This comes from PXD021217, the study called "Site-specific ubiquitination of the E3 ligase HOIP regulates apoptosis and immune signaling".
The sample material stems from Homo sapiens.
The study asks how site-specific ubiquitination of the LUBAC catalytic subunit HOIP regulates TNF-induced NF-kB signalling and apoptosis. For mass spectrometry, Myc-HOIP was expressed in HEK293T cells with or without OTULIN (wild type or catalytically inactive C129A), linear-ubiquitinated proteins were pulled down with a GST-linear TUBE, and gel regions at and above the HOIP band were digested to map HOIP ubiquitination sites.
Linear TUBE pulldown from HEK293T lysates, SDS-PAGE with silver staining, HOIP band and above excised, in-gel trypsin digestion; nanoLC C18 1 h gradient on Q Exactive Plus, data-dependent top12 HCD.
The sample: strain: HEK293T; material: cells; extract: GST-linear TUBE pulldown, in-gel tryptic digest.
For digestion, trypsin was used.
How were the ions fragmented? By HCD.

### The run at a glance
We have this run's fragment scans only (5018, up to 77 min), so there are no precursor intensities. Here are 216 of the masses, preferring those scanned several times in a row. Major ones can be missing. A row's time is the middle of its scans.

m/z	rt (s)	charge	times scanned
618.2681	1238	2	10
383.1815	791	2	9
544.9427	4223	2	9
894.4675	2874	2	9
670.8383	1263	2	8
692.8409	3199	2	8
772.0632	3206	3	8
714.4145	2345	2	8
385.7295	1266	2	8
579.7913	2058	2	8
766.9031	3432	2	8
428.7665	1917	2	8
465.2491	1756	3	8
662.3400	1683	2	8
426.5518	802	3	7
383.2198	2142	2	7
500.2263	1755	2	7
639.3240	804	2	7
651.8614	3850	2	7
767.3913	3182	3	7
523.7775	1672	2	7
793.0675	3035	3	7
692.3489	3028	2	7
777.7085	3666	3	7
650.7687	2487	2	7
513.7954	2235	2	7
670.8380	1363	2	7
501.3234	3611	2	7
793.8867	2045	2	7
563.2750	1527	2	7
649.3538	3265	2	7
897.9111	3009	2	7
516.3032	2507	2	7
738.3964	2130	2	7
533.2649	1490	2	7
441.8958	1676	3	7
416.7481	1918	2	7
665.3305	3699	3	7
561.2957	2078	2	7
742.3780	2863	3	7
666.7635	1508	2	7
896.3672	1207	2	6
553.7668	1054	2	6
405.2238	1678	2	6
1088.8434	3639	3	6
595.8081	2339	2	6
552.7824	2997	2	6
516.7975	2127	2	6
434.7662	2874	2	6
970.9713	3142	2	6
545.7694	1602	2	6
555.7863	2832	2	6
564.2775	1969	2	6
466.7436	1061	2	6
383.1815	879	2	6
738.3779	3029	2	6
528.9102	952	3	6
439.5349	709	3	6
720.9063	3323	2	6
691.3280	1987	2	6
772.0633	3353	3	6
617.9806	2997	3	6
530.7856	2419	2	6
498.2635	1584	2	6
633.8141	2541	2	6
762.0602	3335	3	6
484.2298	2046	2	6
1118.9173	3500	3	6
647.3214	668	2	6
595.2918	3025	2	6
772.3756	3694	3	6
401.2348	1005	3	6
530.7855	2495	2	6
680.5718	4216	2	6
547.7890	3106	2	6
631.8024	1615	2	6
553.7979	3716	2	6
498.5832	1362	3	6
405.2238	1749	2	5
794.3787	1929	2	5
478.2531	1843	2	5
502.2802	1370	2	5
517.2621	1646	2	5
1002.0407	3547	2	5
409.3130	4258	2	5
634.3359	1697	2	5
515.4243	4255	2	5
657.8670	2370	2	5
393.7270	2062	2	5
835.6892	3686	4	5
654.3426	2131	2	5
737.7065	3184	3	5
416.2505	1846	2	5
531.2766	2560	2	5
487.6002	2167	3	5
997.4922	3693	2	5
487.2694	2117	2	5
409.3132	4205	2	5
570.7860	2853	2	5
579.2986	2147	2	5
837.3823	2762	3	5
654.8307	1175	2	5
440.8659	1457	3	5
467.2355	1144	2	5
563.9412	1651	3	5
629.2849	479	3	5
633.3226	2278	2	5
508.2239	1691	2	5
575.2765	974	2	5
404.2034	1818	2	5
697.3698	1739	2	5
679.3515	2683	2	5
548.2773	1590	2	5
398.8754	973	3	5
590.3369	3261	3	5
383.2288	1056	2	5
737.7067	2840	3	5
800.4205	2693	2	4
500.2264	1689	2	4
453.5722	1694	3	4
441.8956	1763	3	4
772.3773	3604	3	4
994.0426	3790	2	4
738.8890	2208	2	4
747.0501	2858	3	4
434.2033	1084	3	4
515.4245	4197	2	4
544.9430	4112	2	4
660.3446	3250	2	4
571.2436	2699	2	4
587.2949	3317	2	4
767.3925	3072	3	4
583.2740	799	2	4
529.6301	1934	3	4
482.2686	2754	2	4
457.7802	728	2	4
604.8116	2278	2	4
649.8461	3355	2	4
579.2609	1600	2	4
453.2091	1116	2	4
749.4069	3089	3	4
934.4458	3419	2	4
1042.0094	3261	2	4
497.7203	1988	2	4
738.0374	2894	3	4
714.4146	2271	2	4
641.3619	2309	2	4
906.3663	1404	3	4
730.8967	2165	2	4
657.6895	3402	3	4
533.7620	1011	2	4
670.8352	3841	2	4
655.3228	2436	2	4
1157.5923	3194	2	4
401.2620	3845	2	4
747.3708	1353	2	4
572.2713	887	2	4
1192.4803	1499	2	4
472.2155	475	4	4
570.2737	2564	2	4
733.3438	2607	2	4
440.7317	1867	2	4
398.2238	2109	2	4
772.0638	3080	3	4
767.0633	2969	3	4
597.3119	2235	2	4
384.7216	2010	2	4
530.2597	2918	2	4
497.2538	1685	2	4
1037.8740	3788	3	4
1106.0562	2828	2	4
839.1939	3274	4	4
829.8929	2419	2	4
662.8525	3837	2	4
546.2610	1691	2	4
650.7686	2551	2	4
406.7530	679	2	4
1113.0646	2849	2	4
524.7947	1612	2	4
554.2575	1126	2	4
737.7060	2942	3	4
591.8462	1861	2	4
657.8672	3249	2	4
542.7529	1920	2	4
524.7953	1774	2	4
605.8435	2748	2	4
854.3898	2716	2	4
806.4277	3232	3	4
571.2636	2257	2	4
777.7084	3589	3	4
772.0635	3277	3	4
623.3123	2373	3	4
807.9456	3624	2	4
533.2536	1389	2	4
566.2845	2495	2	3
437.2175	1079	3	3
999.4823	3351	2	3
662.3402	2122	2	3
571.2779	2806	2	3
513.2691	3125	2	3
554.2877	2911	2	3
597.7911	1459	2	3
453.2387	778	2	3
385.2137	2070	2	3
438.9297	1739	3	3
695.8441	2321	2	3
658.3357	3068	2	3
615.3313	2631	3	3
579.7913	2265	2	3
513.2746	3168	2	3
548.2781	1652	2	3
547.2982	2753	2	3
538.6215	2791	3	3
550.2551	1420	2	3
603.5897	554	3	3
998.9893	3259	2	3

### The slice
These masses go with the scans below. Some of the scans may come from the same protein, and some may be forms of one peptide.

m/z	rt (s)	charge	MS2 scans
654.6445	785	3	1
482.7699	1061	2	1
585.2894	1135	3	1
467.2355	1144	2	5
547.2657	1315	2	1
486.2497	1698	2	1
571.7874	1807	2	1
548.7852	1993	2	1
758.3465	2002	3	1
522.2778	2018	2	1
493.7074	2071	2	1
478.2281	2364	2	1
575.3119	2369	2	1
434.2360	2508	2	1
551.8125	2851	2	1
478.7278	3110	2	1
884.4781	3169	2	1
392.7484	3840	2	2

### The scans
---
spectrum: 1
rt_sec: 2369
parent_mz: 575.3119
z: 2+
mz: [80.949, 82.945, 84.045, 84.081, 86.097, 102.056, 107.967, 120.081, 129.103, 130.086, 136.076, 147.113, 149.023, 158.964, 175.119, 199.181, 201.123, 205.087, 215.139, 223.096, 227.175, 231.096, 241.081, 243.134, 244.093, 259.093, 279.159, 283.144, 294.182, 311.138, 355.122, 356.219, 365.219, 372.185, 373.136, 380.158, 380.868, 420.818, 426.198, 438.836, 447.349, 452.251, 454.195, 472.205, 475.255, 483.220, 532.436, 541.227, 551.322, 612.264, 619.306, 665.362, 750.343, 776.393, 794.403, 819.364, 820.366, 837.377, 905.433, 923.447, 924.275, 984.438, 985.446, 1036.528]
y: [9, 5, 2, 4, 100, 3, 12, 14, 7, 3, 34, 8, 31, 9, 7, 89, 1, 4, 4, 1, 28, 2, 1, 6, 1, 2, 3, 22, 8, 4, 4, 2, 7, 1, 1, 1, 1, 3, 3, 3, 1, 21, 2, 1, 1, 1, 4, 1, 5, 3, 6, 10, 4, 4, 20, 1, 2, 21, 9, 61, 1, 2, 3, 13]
Call: LLEENVSAFK, probability 99%
From: Structural maintenance of chromosomes protein 4 (SMC4, Q9NTJ3)
Interpreted peaks:
84.045  immonium E-H2O
84.081  immonium K-NH3
86.097  immonium L/I
102.056  immonium E
120.081  immonium F
129.103  y1-H2O
130.086  y1-NH3
147.113  y1
199.181  a2
215.139  LE-CO internal
227.175  b2
231.096  EE-CO internal
241.081  EE-H2O internal
243.134  LE internal
244.093  EN internal
259.093  EE internal
294.182  y2
355.122  EEN-H2O internal
356.219  b3
365.219  y3
372.185  NVSA internal
373.136  EEN internal
452.251  y4
472.205  EENV internal
551.322  y5
665.362  y6
776.393  y7-H2O
794.403  y7
905.433  y8-H2O
923.447  y8
1036.528  y9

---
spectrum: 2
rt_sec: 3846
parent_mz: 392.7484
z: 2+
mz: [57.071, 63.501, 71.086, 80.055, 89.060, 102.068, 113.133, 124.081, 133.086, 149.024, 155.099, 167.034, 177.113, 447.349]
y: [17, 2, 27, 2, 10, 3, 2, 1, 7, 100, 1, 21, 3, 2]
Call: not identified

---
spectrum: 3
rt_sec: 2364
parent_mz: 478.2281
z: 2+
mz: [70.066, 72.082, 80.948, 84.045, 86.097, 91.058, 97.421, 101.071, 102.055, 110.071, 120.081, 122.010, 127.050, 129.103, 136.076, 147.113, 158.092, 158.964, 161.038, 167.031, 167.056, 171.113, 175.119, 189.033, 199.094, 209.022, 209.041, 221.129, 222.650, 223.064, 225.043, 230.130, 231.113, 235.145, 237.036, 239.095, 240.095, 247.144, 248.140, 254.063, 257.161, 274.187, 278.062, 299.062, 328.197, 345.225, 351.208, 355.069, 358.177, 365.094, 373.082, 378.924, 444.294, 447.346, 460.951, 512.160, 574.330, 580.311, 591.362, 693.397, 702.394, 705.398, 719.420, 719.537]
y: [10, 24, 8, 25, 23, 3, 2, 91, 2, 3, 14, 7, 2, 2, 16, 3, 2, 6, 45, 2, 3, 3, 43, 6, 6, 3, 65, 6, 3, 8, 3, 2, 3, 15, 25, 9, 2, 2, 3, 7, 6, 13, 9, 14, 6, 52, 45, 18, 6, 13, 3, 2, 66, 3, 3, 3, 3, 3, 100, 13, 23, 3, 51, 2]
Call: SC[+45.9877]QFVAVR, probability 90%
From: Bifunctional glutamate/proline--tRNA ligase (EPRS1, P07814)
Interpreted peaks:
72.082  immonium V
84.045  immonium Q-NH3
101.071  immonium Q
120.081  immonium F
158.092  y1-NH3
171.113  VA internal
175.119  y1
209.041  a2
222.650  y4²⁺
237.036  b2
247.144  FV internal
257.161  y2-NH3
274.187  y2
278.062  C[+45.9877]Q internal
328.197  y3-NH3
345.225  y3
365.094  b3
444.294  y4
512.160  b4
574.330  y5-NH3
591.362  y5
702.394  y6-NH3
719.420  y6

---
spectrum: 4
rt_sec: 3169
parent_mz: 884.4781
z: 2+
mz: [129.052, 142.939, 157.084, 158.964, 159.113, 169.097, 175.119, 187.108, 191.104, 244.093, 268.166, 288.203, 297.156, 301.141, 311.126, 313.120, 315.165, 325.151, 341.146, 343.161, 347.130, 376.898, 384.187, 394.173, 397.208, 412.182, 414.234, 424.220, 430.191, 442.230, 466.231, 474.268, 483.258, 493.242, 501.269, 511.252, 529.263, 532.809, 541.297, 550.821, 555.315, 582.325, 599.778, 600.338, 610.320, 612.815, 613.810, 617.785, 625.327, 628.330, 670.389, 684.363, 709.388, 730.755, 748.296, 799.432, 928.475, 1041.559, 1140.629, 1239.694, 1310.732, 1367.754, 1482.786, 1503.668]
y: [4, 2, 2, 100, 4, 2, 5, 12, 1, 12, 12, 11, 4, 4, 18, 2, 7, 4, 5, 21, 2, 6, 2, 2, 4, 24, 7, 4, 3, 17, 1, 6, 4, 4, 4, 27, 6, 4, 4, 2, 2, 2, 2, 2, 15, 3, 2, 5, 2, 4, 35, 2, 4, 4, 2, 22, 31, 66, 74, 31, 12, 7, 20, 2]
Call: VSVN[Deamidated]GAVVLEEPVGELR, probability 99%
From: Phosphoribosylformylglycinamidine synthase (PFAS, O15067)
Interpreted peaks:
159.113  a2
169.097  b2-H2O
175.119  y1
187.108  b2
244.093  N[Deamidated]GA internal
268.166  b3-H2O
288.203  y2
343.161  VN[Deamidated]GA internal
474.268  y4
501.269  a6
511.252  b6-H2O
529.263  b6
600.338  a7
610.320  b7-H2O
628.330  b7
670.389  y6
709.388  b8-H2O
799.432  y7
928.475  y8
1041.559  y9
1140.629  y10
1239.694  y11
1310.732  y12
1367.754  y13
1482.786  y14

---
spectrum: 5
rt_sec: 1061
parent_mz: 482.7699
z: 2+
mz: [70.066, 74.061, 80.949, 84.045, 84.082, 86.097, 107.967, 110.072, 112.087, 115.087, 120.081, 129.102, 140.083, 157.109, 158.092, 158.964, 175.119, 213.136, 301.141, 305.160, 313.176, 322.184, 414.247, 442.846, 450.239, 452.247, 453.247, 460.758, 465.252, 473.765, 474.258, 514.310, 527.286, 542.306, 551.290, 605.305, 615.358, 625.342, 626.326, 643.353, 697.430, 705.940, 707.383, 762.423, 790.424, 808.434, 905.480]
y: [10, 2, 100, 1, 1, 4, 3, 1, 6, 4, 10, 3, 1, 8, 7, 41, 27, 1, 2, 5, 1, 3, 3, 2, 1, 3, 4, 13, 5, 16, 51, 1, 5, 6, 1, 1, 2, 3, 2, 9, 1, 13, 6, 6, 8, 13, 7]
Call: RTGVQTFR, probability 99%
From: Coatomer subunit alpha (COPA, P53621)
Interpreted peaks:
74.061  immonium T
84.045  immonium Q-NH3
112.087  immonium R-NH3
120.081  immonium F
157.109  y1-H2O
158.092  y1-NH3
175.119  y1
305.160  y2-NH3
313.176  b6-H2O²⁺
322.184  y2
414.247  b4
473.765  prec-H2O²⁺
474.258  prec-NH3²⁺
514.310  a5
542.306  b5
551.290  y4
615.358  a6
625.342  b6-H2O
626.326  b6-NH3
643.353  b6
707.383  y6
762.423  a7
790.424  b7
808.434  y7

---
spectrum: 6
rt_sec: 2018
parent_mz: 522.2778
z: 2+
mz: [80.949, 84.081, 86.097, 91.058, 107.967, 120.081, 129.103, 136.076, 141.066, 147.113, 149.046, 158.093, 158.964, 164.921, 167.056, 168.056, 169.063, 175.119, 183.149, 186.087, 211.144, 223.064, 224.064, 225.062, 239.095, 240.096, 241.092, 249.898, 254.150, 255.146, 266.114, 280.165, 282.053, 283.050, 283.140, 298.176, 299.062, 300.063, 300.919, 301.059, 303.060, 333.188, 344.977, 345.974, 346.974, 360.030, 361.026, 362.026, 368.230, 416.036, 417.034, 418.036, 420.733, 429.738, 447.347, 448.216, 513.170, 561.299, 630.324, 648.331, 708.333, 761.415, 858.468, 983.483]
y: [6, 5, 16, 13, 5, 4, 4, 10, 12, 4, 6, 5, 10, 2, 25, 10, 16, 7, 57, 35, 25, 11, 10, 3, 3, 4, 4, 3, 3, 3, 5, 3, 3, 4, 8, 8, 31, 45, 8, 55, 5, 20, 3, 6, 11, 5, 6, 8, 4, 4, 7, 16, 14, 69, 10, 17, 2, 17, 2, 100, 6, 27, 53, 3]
Call: ANPLSLDSAR, probability 99%
From: Insulin receptor substrate 4 (IRS4, O14654)
Interpreted peaks:
86.097  immonium L/I
158.093  a2
169.063  b2-NH3
175.119  y1
183.149  PL-CO internal
186.087  b2
211.144  PL internal
255.146  a3
266.114  b3-NH3
280.165  PLS-H2O internal
283.140  b3
298.176  PLS internal
333.188  y3
420.733  y8-H2O²⁺
429.738  y8²⁺
448.216  y4
561.299  y5
630.324  y6-H2O
648.331  y6
761.415  y7
858.468  y8

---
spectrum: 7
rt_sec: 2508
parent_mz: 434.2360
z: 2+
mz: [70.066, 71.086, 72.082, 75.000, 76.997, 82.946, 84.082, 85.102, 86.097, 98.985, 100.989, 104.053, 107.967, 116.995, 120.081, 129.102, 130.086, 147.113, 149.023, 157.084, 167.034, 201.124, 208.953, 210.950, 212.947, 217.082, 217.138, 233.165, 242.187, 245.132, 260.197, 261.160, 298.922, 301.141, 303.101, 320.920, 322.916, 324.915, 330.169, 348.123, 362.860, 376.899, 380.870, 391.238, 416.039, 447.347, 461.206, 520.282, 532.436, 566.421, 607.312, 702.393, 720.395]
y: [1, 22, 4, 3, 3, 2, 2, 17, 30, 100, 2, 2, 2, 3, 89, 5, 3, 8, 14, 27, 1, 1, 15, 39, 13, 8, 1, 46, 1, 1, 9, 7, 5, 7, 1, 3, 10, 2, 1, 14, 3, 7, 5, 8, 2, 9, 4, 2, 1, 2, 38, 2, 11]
Call: FLSEMLK, probability 99%
From: Desmoplakin (DSP, P15924)
Interpreted peaks:
84.082  immonium K-NH3
86.097  immonium L/I
104.053  immonium M
120.081  immonium F
129.102  y1-H2O
130.086  y1-NH3
147.113  y1
201.124  LS internal
217.082  SE internal
217.138  ML-CO internal
233.165  a2
242.187  y2-H2O
245.132  ML internal
260.197  y2
261.160  b2
330.169  LSE internal
348.123  SEM internal
391.238  y3
461.206  LSEM internal
520.282  y4
607.312  y5
720.395  y6

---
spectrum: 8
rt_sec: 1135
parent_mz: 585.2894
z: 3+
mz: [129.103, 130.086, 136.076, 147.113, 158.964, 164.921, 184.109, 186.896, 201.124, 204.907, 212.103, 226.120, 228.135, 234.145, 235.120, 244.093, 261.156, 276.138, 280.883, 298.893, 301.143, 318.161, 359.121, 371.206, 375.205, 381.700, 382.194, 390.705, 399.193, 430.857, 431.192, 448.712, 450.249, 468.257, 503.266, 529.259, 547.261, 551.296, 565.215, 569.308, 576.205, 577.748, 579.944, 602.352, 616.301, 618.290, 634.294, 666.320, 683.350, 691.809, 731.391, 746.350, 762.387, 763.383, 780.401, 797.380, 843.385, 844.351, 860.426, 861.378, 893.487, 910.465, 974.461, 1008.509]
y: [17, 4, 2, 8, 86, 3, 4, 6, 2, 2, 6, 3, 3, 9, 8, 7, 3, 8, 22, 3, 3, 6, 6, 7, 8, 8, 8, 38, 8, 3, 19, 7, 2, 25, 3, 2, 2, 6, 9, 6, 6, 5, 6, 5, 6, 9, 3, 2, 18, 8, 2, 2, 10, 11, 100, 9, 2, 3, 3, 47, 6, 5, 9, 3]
Call: M[Oxidation]KVQDQDLPNTPHSK, probability 99%
From: Desmocollin-1 (DSC1, Q08554), a common contaminant
Interpreted peaks:
129.103  y1-H2O
130.086  y1-NH3
147.113  y1
184.109  PN-CO internal
212.103  PN internal
226.120  y4-NH3²⁺
228.135  VQ internal
234.145  y2
235.120  PH internal
244.093  QD internal
276.138  b2
359.121  DQD internal
371.206  y3
375.205  b3
381.700  y7-H2O²⁺
382.194  y7-NH3²⁺
390.705  y7²⁺
431.192  b7²⁺
450.249  y4-H2O
468.257  y4
503.266  b4
547.261  PNTPH internal
551.296  y5-H2O
569.308  y5
618.290  b5
634.294  PNTPHS internal
666.320  y6-NH3
683.350  y6
746.350  b6
762.387  y7-H2O
763.383  y7-NH3
780.401  y7
797.380  b7-CH4SO
844.351  b7-NH3
861.378  b7
893.487  y8
910.465  b8-CH4SO
974.461  b8
1008.509  y9

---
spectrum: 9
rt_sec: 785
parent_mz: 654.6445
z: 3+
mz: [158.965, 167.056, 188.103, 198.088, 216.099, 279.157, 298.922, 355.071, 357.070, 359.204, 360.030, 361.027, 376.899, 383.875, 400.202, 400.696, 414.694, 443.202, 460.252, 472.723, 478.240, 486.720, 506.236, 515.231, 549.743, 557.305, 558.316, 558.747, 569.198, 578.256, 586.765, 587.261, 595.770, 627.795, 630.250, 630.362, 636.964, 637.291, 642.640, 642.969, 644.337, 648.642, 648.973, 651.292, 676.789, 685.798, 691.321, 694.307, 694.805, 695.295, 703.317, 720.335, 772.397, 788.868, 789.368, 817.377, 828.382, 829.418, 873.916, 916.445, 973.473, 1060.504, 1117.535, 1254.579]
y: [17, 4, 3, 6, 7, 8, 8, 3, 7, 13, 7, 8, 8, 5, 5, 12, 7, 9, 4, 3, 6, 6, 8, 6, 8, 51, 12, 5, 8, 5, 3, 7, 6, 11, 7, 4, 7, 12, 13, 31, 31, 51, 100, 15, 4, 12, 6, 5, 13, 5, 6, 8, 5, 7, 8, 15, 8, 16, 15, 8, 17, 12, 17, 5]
Call: QSLGHGQHGSGSGQSPSPSR[Methyl], probability 55%
From: Hornerin (HRNR, Q86YZ3), a common contaminant, if the peptide is right
Interpreted peaks:
188.103  a2
198.088  b2-H2O
216.099  b2
279.157  y5²⁺
414.694  b8-NH3²⁺
443.202  b9-NH3²⁺
460.252  y4
486.720  b10-NH3²⁺
506.236  b5-NH3
515.231  b11-NH3²⁺
557.305  y5
558.747  b12-NH3²⁺
586.765  b13-H2O²⁺
587.261  b13-NH3²⁺
595.770  b13²⁺
627.795  y13²⁺
644.337  y6
648.642  prec-H2O³⁺
648.973  prec-NH3³⁺
651.292  b14-NH3²⁺
691.321  b7-NH3
694.307  b15-H2O²⁺
694.805  b15-NH3²⁺
703.317  b15²⁺
720.335  y15²⁺
772.397  y7
788.868  y16²⁺
789.368  y16²⁺ iso1
817.377  y17²⁺
828.382  b8-NH3
829.418  y8
873.916  y18²⁺
916.445  y9
973.473  y10
1060.504  y11
1117.535  y12
1254.579  y13

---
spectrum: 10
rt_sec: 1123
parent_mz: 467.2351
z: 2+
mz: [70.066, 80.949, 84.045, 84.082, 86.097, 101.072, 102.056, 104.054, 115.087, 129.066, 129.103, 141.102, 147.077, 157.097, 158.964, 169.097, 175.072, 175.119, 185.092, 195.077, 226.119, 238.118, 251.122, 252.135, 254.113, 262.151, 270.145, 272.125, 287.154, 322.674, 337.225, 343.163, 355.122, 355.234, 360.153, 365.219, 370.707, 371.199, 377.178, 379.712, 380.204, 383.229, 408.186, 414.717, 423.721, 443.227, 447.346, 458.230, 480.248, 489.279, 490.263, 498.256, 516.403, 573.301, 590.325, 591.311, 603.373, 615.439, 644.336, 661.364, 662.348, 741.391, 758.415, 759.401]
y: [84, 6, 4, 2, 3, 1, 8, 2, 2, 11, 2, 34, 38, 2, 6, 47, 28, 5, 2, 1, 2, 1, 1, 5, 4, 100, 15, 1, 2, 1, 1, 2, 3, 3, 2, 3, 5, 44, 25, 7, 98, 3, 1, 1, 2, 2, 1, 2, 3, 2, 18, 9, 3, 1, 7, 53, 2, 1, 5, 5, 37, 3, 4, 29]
Call: no reliable match

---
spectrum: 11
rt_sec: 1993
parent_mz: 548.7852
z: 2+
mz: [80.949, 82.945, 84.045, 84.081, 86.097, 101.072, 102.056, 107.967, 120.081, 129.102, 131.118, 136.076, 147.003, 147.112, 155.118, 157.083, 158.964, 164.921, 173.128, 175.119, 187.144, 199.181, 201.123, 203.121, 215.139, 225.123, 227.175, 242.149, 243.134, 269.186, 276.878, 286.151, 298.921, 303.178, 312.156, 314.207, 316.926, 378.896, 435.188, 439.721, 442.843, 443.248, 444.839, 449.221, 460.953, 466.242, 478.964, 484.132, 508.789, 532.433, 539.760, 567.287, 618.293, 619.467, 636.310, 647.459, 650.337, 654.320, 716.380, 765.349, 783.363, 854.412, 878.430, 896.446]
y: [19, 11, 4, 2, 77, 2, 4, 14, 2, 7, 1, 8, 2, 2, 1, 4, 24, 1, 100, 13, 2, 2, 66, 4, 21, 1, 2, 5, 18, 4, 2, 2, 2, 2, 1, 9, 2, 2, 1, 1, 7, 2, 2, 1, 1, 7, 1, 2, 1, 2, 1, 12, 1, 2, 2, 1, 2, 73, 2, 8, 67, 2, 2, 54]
Call: SLLESTYQR, probability 99%
From: Paired amphipathic helix protein Sin3a (SIN3A, Q96ST3)
Interpreted peaks:
84.045  immonium E-H2O
86.097  immonium L/I
101.072  immonium Q
102.056  immonium E
136.076  immonium Y
173.128  a2
175.119  y1
199.181  LL-CO internal
201.123  b2
215.139  LE-CO internal
225.123  LE-H2O internal
227.175  LL internal
243.134  LE internal
286.151  y2-NH3
303.178  y2
314.207  b3
439.721  y7-H2O²⁺
443.248  b4
466.242  y3
567.287  y4
636.310  y5-H2O
654.320  y5
765.349  y6-H2O
783.363  y6
878.430  y7-H2O
896.446  y7

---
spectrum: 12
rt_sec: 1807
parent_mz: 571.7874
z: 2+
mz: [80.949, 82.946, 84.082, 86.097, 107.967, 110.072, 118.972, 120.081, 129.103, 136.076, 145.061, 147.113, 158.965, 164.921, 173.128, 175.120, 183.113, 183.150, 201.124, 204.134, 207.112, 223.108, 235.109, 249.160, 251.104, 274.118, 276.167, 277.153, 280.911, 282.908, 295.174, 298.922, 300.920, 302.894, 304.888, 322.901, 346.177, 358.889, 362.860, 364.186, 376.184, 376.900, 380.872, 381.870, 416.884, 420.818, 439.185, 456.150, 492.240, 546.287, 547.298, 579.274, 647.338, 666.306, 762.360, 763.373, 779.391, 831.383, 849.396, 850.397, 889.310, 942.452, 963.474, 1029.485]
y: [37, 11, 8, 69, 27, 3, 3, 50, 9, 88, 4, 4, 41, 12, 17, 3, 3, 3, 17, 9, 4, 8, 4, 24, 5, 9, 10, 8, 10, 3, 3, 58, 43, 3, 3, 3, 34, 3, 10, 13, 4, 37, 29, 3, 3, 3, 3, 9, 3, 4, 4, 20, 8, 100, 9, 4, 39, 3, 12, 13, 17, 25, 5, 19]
Call: LSYLSSSETR, probability 99%
From: Kinesin-like protein KIF7 (KIF7, Q2M1P5)
Interpreted peaks:
86.097  immonium L/I
136.076  immonium Y
173.128  a2
175.120  y1
183.113  b2-H2O
201.124  b2
223.108  SY-CO internal
249.160  YL-CO internal
251.104  SY internal
276.167  y2
277.153  YL internal
346.177  b3-H2O
364.186  b3
492.240  y4
546.287  b5-H2O
579.274  y5
666.306  y6
762.360  y7-NH3
779.391  y7
849.396  b8-H2O
850.397  b8-H2O iso1
942.452  y8
1029.485  y9

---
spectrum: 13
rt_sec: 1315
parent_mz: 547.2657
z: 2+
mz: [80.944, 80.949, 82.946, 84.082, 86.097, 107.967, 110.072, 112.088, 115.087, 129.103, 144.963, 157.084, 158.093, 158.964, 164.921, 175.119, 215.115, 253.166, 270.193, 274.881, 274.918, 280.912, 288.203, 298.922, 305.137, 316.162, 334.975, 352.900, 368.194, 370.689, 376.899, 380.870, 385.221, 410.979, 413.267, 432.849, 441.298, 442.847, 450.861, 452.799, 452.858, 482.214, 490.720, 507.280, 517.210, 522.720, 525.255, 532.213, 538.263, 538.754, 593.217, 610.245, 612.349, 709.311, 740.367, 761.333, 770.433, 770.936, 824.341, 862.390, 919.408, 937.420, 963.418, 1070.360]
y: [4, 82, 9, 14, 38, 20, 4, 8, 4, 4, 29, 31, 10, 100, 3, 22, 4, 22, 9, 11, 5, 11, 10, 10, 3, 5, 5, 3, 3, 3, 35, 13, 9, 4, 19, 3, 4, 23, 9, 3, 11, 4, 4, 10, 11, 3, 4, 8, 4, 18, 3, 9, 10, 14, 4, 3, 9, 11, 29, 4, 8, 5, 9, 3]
Call: IRDVQC[+45.9877]TGR, probability 90%
From: Phosphoribosylformylglycinamidine synthase (PFAS, O15067)
Interpreted peaks:
86.097  immonium L/I
112.088  immonium R-NH3
158.093  y1-NH3
175.119  y1
215.115  y2-NH3
253.166  b2-NH3
270.193  b2
316.162  y3-NH3
368.194  b3-NH3
385.221  b3
482.214  y8-NH3²⁺
490.720  y8²⁺
538.263  prec-H2O²⁺
538.754  prec-NH3²⁺
593.217  y5-NH3
610.245  y5
612.349  b5
709.311  y6
761.333  b6
824.341  y7
862.390  b7
919.408  b8
963.418  y8-NH3

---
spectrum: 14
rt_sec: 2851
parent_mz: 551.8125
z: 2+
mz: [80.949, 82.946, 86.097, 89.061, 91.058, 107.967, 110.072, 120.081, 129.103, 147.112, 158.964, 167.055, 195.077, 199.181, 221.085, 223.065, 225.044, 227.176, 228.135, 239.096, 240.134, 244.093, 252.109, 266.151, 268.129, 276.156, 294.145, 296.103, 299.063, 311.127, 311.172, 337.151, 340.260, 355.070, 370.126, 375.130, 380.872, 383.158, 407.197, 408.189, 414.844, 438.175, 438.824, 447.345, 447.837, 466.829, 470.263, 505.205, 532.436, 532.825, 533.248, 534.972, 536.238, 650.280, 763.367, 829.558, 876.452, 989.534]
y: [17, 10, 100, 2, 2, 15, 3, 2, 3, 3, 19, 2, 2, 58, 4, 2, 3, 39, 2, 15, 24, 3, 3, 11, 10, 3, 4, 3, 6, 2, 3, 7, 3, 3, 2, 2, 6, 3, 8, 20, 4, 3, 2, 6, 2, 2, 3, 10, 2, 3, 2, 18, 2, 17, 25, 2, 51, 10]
Call: ILLLNEMEK, probability 99%
From: Glycogen debranching enzyme (AGL, P35573)
Interpreted peaks:
86.097  immonium L/I
129.103  y1-H2O
147.112  y1
199.181  a2
227.176  b2
228.135  LN internal
244.093  NE internal
276.156  y2
340.260  b3
407.197  y3
470.263  LLNE internal
536.238  y4
650.280  y5
763.367  y6
876.452  y7
989.534  y8

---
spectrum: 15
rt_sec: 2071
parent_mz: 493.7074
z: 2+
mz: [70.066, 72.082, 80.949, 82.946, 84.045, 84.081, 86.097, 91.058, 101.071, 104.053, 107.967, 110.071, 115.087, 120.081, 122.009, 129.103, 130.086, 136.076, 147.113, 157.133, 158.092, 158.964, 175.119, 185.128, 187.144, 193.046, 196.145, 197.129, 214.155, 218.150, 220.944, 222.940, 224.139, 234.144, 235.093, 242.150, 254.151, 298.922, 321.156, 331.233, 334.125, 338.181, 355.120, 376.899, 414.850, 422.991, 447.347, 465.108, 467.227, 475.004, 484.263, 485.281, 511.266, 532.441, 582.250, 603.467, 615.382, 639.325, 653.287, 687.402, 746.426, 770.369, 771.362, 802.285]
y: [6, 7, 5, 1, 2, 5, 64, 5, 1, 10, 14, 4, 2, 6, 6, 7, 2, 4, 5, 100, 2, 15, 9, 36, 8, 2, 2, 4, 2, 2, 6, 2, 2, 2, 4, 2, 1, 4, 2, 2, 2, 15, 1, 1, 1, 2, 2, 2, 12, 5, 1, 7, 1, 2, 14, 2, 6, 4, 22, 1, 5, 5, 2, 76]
Call: ALC[+45.9877]ADEYR, probability 90%
From: Insulin receptor substrate 4 (IRS4, O14654)
Interpreted peaks:
84.045  immonium E-H2O
86.097  immonium L/I
136.076  immonium Y
157.133  a2
158.092  y1-NH3
175.119  y1
185.128  b2
321.156  y2-NH3
334.125  b3
338.181  y2
465.108  C[+45.9877]ADE internal
467.227  y3
582.250  y4
653.287  y5
802.285  y6

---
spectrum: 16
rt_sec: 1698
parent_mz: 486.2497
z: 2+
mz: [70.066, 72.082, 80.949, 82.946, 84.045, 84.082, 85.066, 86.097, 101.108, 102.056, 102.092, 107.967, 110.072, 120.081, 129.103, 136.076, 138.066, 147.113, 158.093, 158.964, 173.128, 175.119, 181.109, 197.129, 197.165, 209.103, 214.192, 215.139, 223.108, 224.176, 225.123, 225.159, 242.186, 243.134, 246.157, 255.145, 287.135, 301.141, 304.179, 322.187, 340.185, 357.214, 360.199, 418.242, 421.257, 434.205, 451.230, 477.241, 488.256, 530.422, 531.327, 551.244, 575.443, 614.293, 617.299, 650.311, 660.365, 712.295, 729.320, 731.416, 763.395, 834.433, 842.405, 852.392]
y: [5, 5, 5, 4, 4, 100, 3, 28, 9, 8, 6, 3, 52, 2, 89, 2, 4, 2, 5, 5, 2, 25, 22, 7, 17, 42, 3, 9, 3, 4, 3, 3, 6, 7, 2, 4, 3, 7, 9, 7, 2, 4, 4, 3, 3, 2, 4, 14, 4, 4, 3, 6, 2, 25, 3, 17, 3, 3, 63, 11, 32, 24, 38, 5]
Call: HAIVIC[+45.9877]NR, probability 90%
From: Coatomer subunit alpha (COPA, P53621)
Interpreted peaks:
72.082  immonium V
86.097  immonium L/I
110.072  immonium H
158.093  y1-NH3
175.119  y1
181.109  a2
209.103  b2
304.179  b3-H2O
322.187  b3
421.257  b4
477.241  prec-H2O²⁺
551.244  y4
650.311  y5
763.395  y6
834.433  y7

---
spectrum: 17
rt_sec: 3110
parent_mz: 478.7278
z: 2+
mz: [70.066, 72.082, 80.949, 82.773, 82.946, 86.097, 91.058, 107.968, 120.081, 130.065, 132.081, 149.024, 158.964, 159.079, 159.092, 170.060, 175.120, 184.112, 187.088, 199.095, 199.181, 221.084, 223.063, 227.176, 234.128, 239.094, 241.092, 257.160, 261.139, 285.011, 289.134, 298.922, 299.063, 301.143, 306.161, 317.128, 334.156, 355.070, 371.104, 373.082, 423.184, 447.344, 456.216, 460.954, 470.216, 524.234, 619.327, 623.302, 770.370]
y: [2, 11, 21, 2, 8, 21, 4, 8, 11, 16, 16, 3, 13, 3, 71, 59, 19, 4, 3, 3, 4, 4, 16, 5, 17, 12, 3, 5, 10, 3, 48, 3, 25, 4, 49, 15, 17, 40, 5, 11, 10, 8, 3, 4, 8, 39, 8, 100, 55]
Call: WFVTC[+45.9877]VR, probability 90%
From: Valine--tRNA ligase (VARS1, P26640)
Interpreted peaks:
72.082  immonium V
120.081  immonium F
159.092  immonium W
175.120  y1
257.160  y2-NH3
306.161  a2
334.156  b2
423.184  y3
470.216  prec-NH3²⁺
524.234  y4
623.302  y5
770.370  y6

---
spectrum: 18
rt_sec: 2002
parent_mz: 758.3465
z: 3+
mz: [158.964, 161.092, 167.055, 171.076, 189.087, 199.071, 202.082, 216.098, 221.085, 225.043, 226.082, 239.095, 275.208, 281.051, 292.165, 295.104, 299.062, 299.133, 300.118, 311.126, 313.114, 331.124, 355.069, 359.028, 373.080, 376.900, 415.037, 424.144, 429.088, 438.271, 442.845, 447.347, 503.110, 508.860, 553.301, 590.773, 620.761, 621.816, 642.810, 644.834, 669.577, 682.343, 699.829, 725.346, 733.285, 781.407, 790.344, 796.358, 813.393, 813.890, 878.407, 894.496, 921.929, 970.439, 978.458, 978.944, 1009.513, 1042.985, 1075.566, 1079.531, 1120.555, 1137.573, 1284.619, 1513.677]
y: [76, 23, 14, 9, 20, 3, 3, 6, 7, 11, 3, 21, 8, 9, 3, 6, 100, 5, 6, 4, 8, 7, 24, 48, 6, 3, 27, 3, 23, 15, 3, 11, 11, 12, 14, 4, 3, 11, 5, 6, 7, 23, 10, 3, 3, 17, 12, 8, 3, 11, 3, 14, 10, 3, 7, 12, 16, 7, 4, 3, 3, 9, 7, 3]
Call: TSQNSELN[Deamidated]NM[Oxidation]QDLVEDYKK, probability 90%; or TSQNSELNN[Deamidated]M[Oxidation]QDLVEDYKK, probability 10%
From: Keratin, type II cytoskeletal 2 epidermal (KRT2, P35908) (or a close relative), a common contaminant
Interpreted peaks for the first candidate:
161.092  a2
171.076  b2-H2O
189.087  b2
275.208  y2
299.133  b3-H2O
300.118  b3-NH3
313.114  NSE-H2O internal
331.124  NSE internal
438.271  y3
553.301  y4
642.810  y10²⁺
682.343  y5
699.829  y11²⁺
781.407  y6
813.890  y13²⁺
878.407  y14²⁺
894.496  y7
921.929  y15²⁺
970.439  y16-NH3²⁺
978.944  y16²⁺
1009.513  y8
1042.985  y17²⁺
1120.555  y9-NH3
1137.573  y9
1284.619  y10
1513.677  y12

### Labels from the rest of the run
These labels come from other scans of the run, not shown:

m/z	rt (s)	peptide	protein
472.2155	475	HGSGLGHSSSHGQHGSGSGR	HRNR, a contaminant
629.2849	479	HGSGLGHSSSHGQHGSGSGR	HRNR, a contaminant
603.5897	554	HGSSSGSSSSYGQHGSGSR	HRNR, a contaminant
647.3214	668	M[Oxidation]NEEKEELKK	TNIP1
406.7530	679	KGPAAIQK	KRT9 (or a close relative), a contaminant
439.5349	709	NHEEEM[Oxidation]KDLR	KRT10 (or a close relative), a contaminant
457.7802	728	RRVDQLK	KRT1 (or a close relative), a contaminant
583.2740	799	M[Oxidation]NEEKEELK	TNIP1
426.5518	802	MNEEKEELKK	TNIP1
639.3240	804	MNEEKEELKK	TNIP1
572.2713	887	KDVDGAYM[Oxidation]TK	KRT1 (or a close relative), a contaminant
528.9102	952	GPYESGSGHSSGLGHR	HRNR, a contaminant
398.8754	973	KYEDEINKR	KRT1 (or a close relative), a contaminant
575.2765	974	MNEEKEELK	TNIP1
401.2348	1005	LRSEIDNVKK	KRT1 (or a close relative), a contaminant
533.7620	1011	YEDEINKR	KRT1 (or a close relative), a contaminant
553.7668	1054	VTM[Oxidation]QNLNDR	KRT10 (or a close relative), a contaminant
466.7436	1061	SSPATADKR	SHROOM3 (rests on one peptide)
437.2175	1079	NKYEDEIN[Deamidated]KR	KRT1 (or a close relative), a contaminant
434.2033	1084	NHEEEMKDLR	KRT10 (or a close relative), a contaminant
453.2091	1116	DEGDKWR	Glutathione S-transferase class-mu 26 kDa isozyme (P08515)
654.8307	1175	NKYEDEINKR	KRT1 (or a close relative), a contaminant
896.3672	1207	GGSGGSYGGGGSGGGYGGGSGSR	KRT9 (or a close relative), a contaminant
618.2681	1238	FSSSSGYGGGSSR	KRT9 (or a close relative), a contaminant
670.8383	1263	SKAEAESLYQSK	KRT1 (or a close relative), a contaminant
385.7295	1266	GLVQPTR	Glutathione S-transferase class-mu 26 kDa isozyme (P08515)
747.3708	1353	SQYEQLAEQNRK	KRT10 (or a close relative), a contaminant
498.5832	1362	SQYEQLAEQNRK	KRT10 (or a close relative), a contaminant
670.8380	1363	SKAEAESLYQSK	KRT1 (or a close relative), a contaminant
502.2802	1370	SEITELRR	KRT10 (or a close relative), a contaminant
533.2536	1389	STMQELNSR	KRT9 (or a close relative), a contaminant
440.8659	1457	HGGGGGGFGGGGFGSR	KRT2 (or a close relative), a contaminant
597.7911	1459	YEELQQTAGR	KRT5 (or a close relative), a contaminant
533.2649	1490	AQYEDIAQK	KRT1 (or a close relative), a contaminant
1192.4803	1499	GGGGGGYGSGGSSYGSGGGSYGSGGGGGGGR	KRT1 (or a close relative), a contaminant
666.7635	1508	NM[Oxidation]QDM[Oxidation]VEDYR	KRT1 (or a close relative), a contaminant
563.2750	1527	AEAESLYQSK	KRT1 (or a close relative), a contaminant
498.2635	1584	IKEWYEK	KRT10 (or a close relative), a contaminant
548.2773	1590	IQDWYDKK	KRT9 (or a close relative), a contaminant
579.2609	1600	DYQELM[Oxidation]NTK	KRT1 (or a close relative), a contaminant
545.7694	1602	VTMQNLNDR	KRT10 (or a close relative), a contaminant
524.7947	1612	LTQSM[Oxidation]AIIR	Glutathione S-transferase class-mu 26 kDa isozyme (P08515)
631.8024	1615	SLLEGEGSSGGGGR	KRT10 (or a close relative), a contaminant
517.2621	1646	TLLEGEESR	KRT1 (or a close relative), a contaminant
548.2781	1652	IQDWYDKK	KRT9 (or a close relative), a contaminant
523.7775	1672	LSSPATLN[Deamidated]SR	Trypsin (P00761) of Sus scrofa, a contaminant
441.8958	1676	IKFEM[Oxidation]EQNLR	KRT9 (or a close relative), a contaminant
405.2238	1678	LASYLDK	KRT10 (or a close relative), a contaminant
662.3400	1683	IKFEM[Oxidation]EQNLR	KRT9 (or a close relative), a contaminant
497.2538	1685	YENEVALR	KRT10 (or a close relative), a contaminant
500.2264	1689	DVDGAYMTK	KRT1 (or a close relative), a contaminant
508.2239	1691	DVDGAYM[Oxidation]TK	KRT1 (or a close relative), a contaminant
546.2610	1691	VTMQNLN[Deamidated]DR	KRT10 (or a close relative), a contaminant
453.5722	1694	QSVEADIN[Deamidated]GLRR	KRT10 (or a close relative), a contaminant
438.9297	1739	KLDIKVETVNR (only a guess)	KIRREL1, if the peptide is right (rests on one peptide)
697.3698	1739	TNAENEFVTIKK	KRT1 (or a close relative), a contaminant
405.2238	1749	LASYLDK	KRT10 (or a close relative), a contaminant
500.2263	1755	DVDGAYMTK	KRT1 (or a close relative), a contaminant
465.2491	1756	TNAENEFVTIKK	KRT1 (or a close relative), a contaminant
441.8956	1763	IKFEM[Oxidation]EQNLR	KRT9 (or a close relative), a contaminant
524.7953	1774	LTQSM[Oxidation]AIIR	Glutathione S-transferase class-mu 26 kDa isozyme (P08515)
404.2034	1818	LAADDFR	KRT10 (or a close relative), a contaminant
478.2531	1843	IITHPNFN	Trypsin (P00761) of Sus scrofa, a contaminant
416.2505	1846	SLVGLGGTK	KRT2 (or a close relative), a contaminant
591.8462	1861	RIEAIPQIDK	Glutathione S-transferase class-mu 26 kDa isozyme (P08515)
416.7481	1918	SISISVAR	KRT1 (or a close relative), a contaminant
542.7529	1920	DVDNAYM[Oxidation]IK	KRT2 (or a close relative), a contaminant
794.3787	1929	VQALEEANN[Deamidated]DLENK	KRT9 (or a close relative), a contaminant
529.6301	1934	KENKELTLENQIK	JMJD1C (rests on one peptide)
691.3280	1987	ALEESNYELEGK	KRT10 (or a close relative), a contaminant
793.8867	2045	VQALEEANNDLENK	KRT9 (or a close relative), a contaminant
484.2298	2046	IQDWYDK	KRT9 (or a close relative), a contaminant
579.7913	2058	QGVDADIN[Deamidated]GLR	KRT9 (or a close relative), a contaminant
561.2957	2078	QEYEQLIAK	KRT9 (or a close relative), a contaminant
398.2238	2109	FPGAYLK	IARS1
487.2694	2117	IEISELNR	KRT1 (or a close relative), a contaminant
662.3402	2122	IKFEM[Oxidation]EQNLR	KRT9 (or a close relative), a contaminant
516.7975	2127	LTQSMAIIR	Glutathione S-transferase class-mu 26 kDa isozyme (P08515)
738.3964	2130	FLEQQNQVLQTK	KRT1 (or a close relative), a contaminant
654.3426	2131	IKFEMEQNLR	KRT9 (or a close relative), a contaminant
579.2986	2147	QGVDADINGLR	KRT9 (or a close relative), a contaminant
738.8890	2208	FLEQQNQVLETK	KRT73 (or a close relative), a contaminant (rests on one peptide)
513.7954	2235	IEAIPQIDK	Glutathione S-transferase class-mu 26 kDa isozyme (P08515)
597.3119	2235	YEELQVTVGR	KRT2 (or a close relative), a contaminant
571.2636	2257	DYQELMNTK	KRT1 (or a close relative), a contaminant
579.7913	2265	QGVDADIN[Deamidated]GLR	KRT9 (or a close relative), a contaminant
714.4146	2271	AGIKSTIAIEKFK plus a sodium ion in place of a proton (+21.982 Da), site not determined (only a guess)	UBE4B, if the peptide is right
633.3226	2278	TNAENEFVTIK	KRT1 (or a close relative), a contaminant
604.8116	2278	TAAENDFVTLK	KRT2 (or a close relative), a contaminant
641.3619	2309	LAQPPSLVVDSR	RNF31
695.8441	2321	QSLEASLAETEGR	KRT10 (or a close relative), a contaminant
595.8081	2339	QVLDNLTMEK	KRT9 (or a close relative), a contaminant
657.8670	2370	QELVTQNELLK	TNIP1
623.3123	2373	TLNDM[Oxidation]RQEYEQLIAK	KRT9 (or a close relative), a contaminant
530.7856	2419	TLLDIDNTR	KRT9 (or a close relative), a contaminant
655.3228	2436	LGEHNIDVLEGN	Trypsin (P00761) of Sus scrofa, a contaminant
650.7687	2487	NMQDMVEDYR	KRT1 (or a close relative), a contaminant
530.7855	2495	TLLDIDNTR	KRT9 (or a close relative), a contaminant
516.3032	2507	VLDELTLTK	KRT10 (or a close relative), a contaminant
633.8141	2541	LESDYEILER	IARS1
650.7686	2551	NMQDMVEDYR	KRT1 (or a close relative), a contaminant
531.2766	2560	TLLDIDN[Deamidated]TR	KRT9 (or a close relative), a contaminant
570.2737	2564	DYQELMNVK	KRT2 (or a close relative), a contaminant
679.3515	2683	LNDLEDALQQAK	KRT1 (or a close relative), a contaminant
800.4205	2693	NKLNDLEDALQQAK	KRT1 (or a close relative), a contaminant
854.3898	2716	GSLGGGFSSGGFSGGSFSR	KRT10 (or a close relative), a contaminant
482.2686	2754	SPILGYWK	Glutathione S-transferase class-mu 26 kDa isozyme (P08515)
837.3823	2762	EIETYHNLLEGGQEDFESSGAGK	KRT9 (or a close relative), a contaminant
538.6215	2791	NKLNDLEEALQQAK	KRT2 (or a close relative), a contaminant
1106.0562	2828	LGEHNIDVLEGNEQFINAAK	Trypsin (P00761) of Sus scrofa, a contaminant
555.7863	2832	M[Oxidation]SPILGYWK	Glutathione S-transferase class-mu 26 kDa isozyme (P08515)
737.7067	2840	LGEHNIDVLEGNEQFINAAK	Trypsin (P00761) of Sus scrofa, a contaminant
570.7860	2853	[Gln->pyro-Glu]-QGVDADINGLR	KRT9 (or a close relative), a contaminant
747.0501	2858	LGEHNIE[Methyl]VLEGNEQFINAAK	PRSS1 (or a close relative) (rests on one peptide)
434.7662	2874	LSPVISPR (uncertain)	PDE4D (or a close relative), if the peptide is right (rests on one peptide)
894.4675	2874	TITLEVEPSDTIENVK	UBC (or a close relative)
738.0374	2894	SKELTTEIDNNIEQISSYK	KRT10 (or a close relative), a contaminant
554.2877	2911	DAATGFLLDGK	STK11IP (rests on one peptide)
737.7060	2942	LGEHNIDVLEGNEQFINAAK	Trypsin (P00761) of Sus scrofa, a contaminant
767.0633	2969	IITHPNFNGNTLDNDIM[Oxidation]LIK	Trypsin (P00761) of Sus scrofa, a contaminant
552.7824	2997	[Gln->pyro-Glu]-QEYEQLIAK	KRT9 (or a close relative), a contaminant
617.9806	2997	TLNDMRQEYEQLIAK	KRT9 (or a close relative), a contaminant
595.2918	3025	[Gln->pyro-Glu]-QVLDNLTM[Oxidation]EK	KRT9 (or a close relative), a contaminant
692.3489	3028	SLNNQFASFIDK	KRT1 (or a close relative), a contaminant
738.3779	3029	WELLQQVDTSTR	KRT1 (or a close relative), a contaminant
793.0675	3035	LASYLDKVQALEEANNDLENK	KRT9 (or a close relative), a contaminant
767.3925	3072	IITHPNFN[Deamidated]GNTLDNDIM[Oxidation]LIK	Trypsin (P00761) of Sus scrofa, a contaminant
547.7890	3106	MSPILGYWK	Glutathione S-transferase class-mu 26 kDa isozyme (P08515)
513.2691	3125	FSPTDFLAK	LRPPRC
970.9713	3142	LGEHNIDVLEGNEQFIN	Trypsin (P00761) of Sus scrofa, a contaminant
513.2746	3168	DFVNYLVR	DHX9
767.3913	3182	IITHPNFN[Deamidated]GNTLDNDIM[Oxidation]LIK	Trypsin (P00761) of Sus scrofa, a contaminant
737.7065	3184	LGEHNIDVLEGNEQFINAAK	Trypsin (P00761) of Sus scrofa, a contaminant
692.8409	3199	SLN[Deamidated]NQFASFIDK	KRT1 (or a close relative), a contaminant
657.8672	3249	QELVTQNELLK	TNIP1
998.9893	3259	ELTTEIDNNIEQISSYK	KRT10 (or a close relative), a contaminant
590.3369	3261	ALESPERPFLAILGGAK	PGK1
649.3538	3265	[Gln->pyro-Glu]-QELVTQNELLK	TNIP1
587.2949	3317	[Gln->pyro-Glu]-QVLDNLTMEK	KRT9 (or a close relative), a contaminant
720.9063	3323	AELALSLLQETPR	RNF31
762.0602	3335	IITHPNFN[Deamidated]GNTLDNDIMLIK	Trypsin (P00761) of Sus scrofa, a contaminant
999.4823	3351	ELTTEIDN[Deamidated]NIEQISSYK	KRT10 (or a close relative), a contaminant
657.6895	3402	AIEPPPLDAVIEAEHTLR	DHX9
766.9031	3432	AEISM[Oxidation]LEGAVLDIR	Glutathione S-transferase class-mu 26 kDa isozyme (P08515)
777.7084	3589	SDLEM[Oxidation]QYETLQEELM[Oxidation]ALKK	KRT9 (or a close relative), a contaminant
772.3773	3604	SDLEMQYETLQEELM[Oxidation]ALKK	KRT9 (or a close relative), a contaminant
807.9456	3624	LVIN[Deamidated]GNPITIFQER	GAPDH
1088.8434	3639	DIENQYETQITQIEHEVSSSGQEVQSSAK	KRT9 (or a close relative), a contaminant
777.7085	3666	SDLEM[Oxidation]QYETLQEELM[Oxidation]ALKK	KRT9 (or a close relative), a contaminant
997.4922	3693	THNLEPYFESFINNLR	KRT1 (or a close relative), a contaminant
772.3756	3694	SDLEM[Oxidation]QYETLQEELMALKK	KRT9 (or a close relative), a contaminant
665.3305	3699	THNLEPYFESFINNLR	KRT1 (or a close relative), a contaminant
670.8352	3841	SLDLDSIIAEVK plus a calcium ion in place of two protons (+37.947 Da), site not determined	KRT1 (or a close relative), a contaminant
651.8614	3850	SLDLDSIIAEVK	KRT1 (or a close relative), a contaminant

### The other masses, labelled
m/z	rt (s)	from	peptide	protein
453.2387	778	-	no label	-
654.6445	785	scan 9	QSLGHGQHGSGSGQSPSPSR[Methyl] (uncertain)	HRNR, a contaminant, if the peptide is right
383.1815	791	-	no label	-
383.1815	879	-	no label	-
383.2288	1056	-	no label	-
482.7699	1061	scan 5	RTGVQTFR	COPA
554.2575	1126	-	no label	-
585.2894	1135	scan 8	M[Oxidation]KVQDQDLPNTPHSK	DSC1, a contaminant
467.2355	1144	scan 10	no label	-
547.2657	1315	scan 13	IRDVQC[+45.9877]TGR	PFAS
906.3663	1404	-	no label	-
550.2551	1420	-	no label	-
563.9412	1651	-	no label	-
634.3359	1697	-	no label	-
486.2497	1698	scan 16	HAIVIC[+45.9877]NR	COPA
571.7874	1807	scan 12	LSYLSSSETR	KIF7
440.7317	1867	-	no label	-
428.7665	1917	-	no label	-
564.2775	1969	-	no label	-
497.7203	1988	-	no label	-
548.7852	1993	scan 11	SLLESTYQR	SIN3A
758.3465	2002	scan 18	TSQNSELN[Deamidated]NM[Oxidation]QDLVEDYKK (site uncertain)	KRT2 (or a close relative), a contaminant
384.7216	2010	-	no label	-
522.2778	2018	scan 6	ANPLSLDSAR	IRS4
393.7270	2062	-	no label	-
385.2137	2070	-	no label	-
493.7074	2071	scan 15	ALC[+45.9877]ADEYR	IRS4
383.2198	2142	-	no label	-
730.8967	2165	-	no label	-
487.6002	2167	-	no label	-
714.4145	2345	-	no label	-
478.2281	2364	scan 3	SC[+45.9877]QFVAVR	EPRS1
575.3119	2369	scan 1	LLEENVSAFK	SMC4
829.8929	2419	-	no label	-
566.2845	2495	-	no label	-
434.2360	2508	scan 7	FLSEMLK	DSP
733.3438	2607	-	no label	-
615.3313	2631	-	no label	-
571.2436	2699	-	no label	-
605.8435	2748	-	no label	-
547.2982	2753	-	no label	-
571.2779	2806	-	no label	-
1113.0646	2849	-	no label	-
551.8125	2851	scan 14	ILLLNEMEK	AGL
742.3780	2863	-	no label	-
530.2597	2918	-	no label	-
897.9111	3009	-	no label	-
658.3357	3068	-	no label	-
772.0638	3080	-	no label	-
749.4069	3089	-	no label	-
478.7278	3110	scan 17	WFVTC[+45.9877]VR	VARS1
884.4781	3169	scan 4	VSVN[Deamidated]GAVVLEEPVGELR	PFAS
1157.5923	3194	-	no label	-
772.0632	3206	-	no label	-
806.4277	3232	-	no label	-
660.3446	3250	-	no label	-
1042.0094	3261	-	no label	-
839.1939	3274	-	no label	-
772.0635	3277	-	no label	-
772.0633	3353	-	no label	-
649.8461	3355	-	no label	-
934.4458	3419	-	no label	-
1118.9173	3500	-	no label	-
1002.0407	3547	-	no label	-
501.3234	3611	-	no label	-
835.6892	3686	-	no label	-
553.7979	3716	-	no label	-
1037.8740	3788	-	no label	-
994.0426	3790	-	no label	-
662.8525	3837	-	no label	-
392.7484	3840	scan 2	no label	-
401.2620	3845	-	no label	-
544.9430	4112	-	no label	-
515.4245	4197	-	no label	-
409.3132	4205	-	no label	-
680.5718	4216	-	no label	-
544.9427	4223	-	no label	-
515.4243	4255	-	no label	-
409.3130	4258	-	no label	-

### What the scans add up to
- Scans 4 and 13: 2 peptides of Phosphoribosylformylglycinamidine synthase (PFAS, O15067). These scans cover residues 331-339 and 992-1008 of its 1338 residues.
- Scans 5 and 16: 2 peptides of Coatomer subunit alpha (COPA, P53621). These scans cover residues 281-288 and 509-516 of its 1224 residues.
- Scans 6 and 15: 2 peptides of Insulin receptor substrate 4 (IRS4, O14654). These scans cover residues 330-337 and 985-994 of its 1257 residues.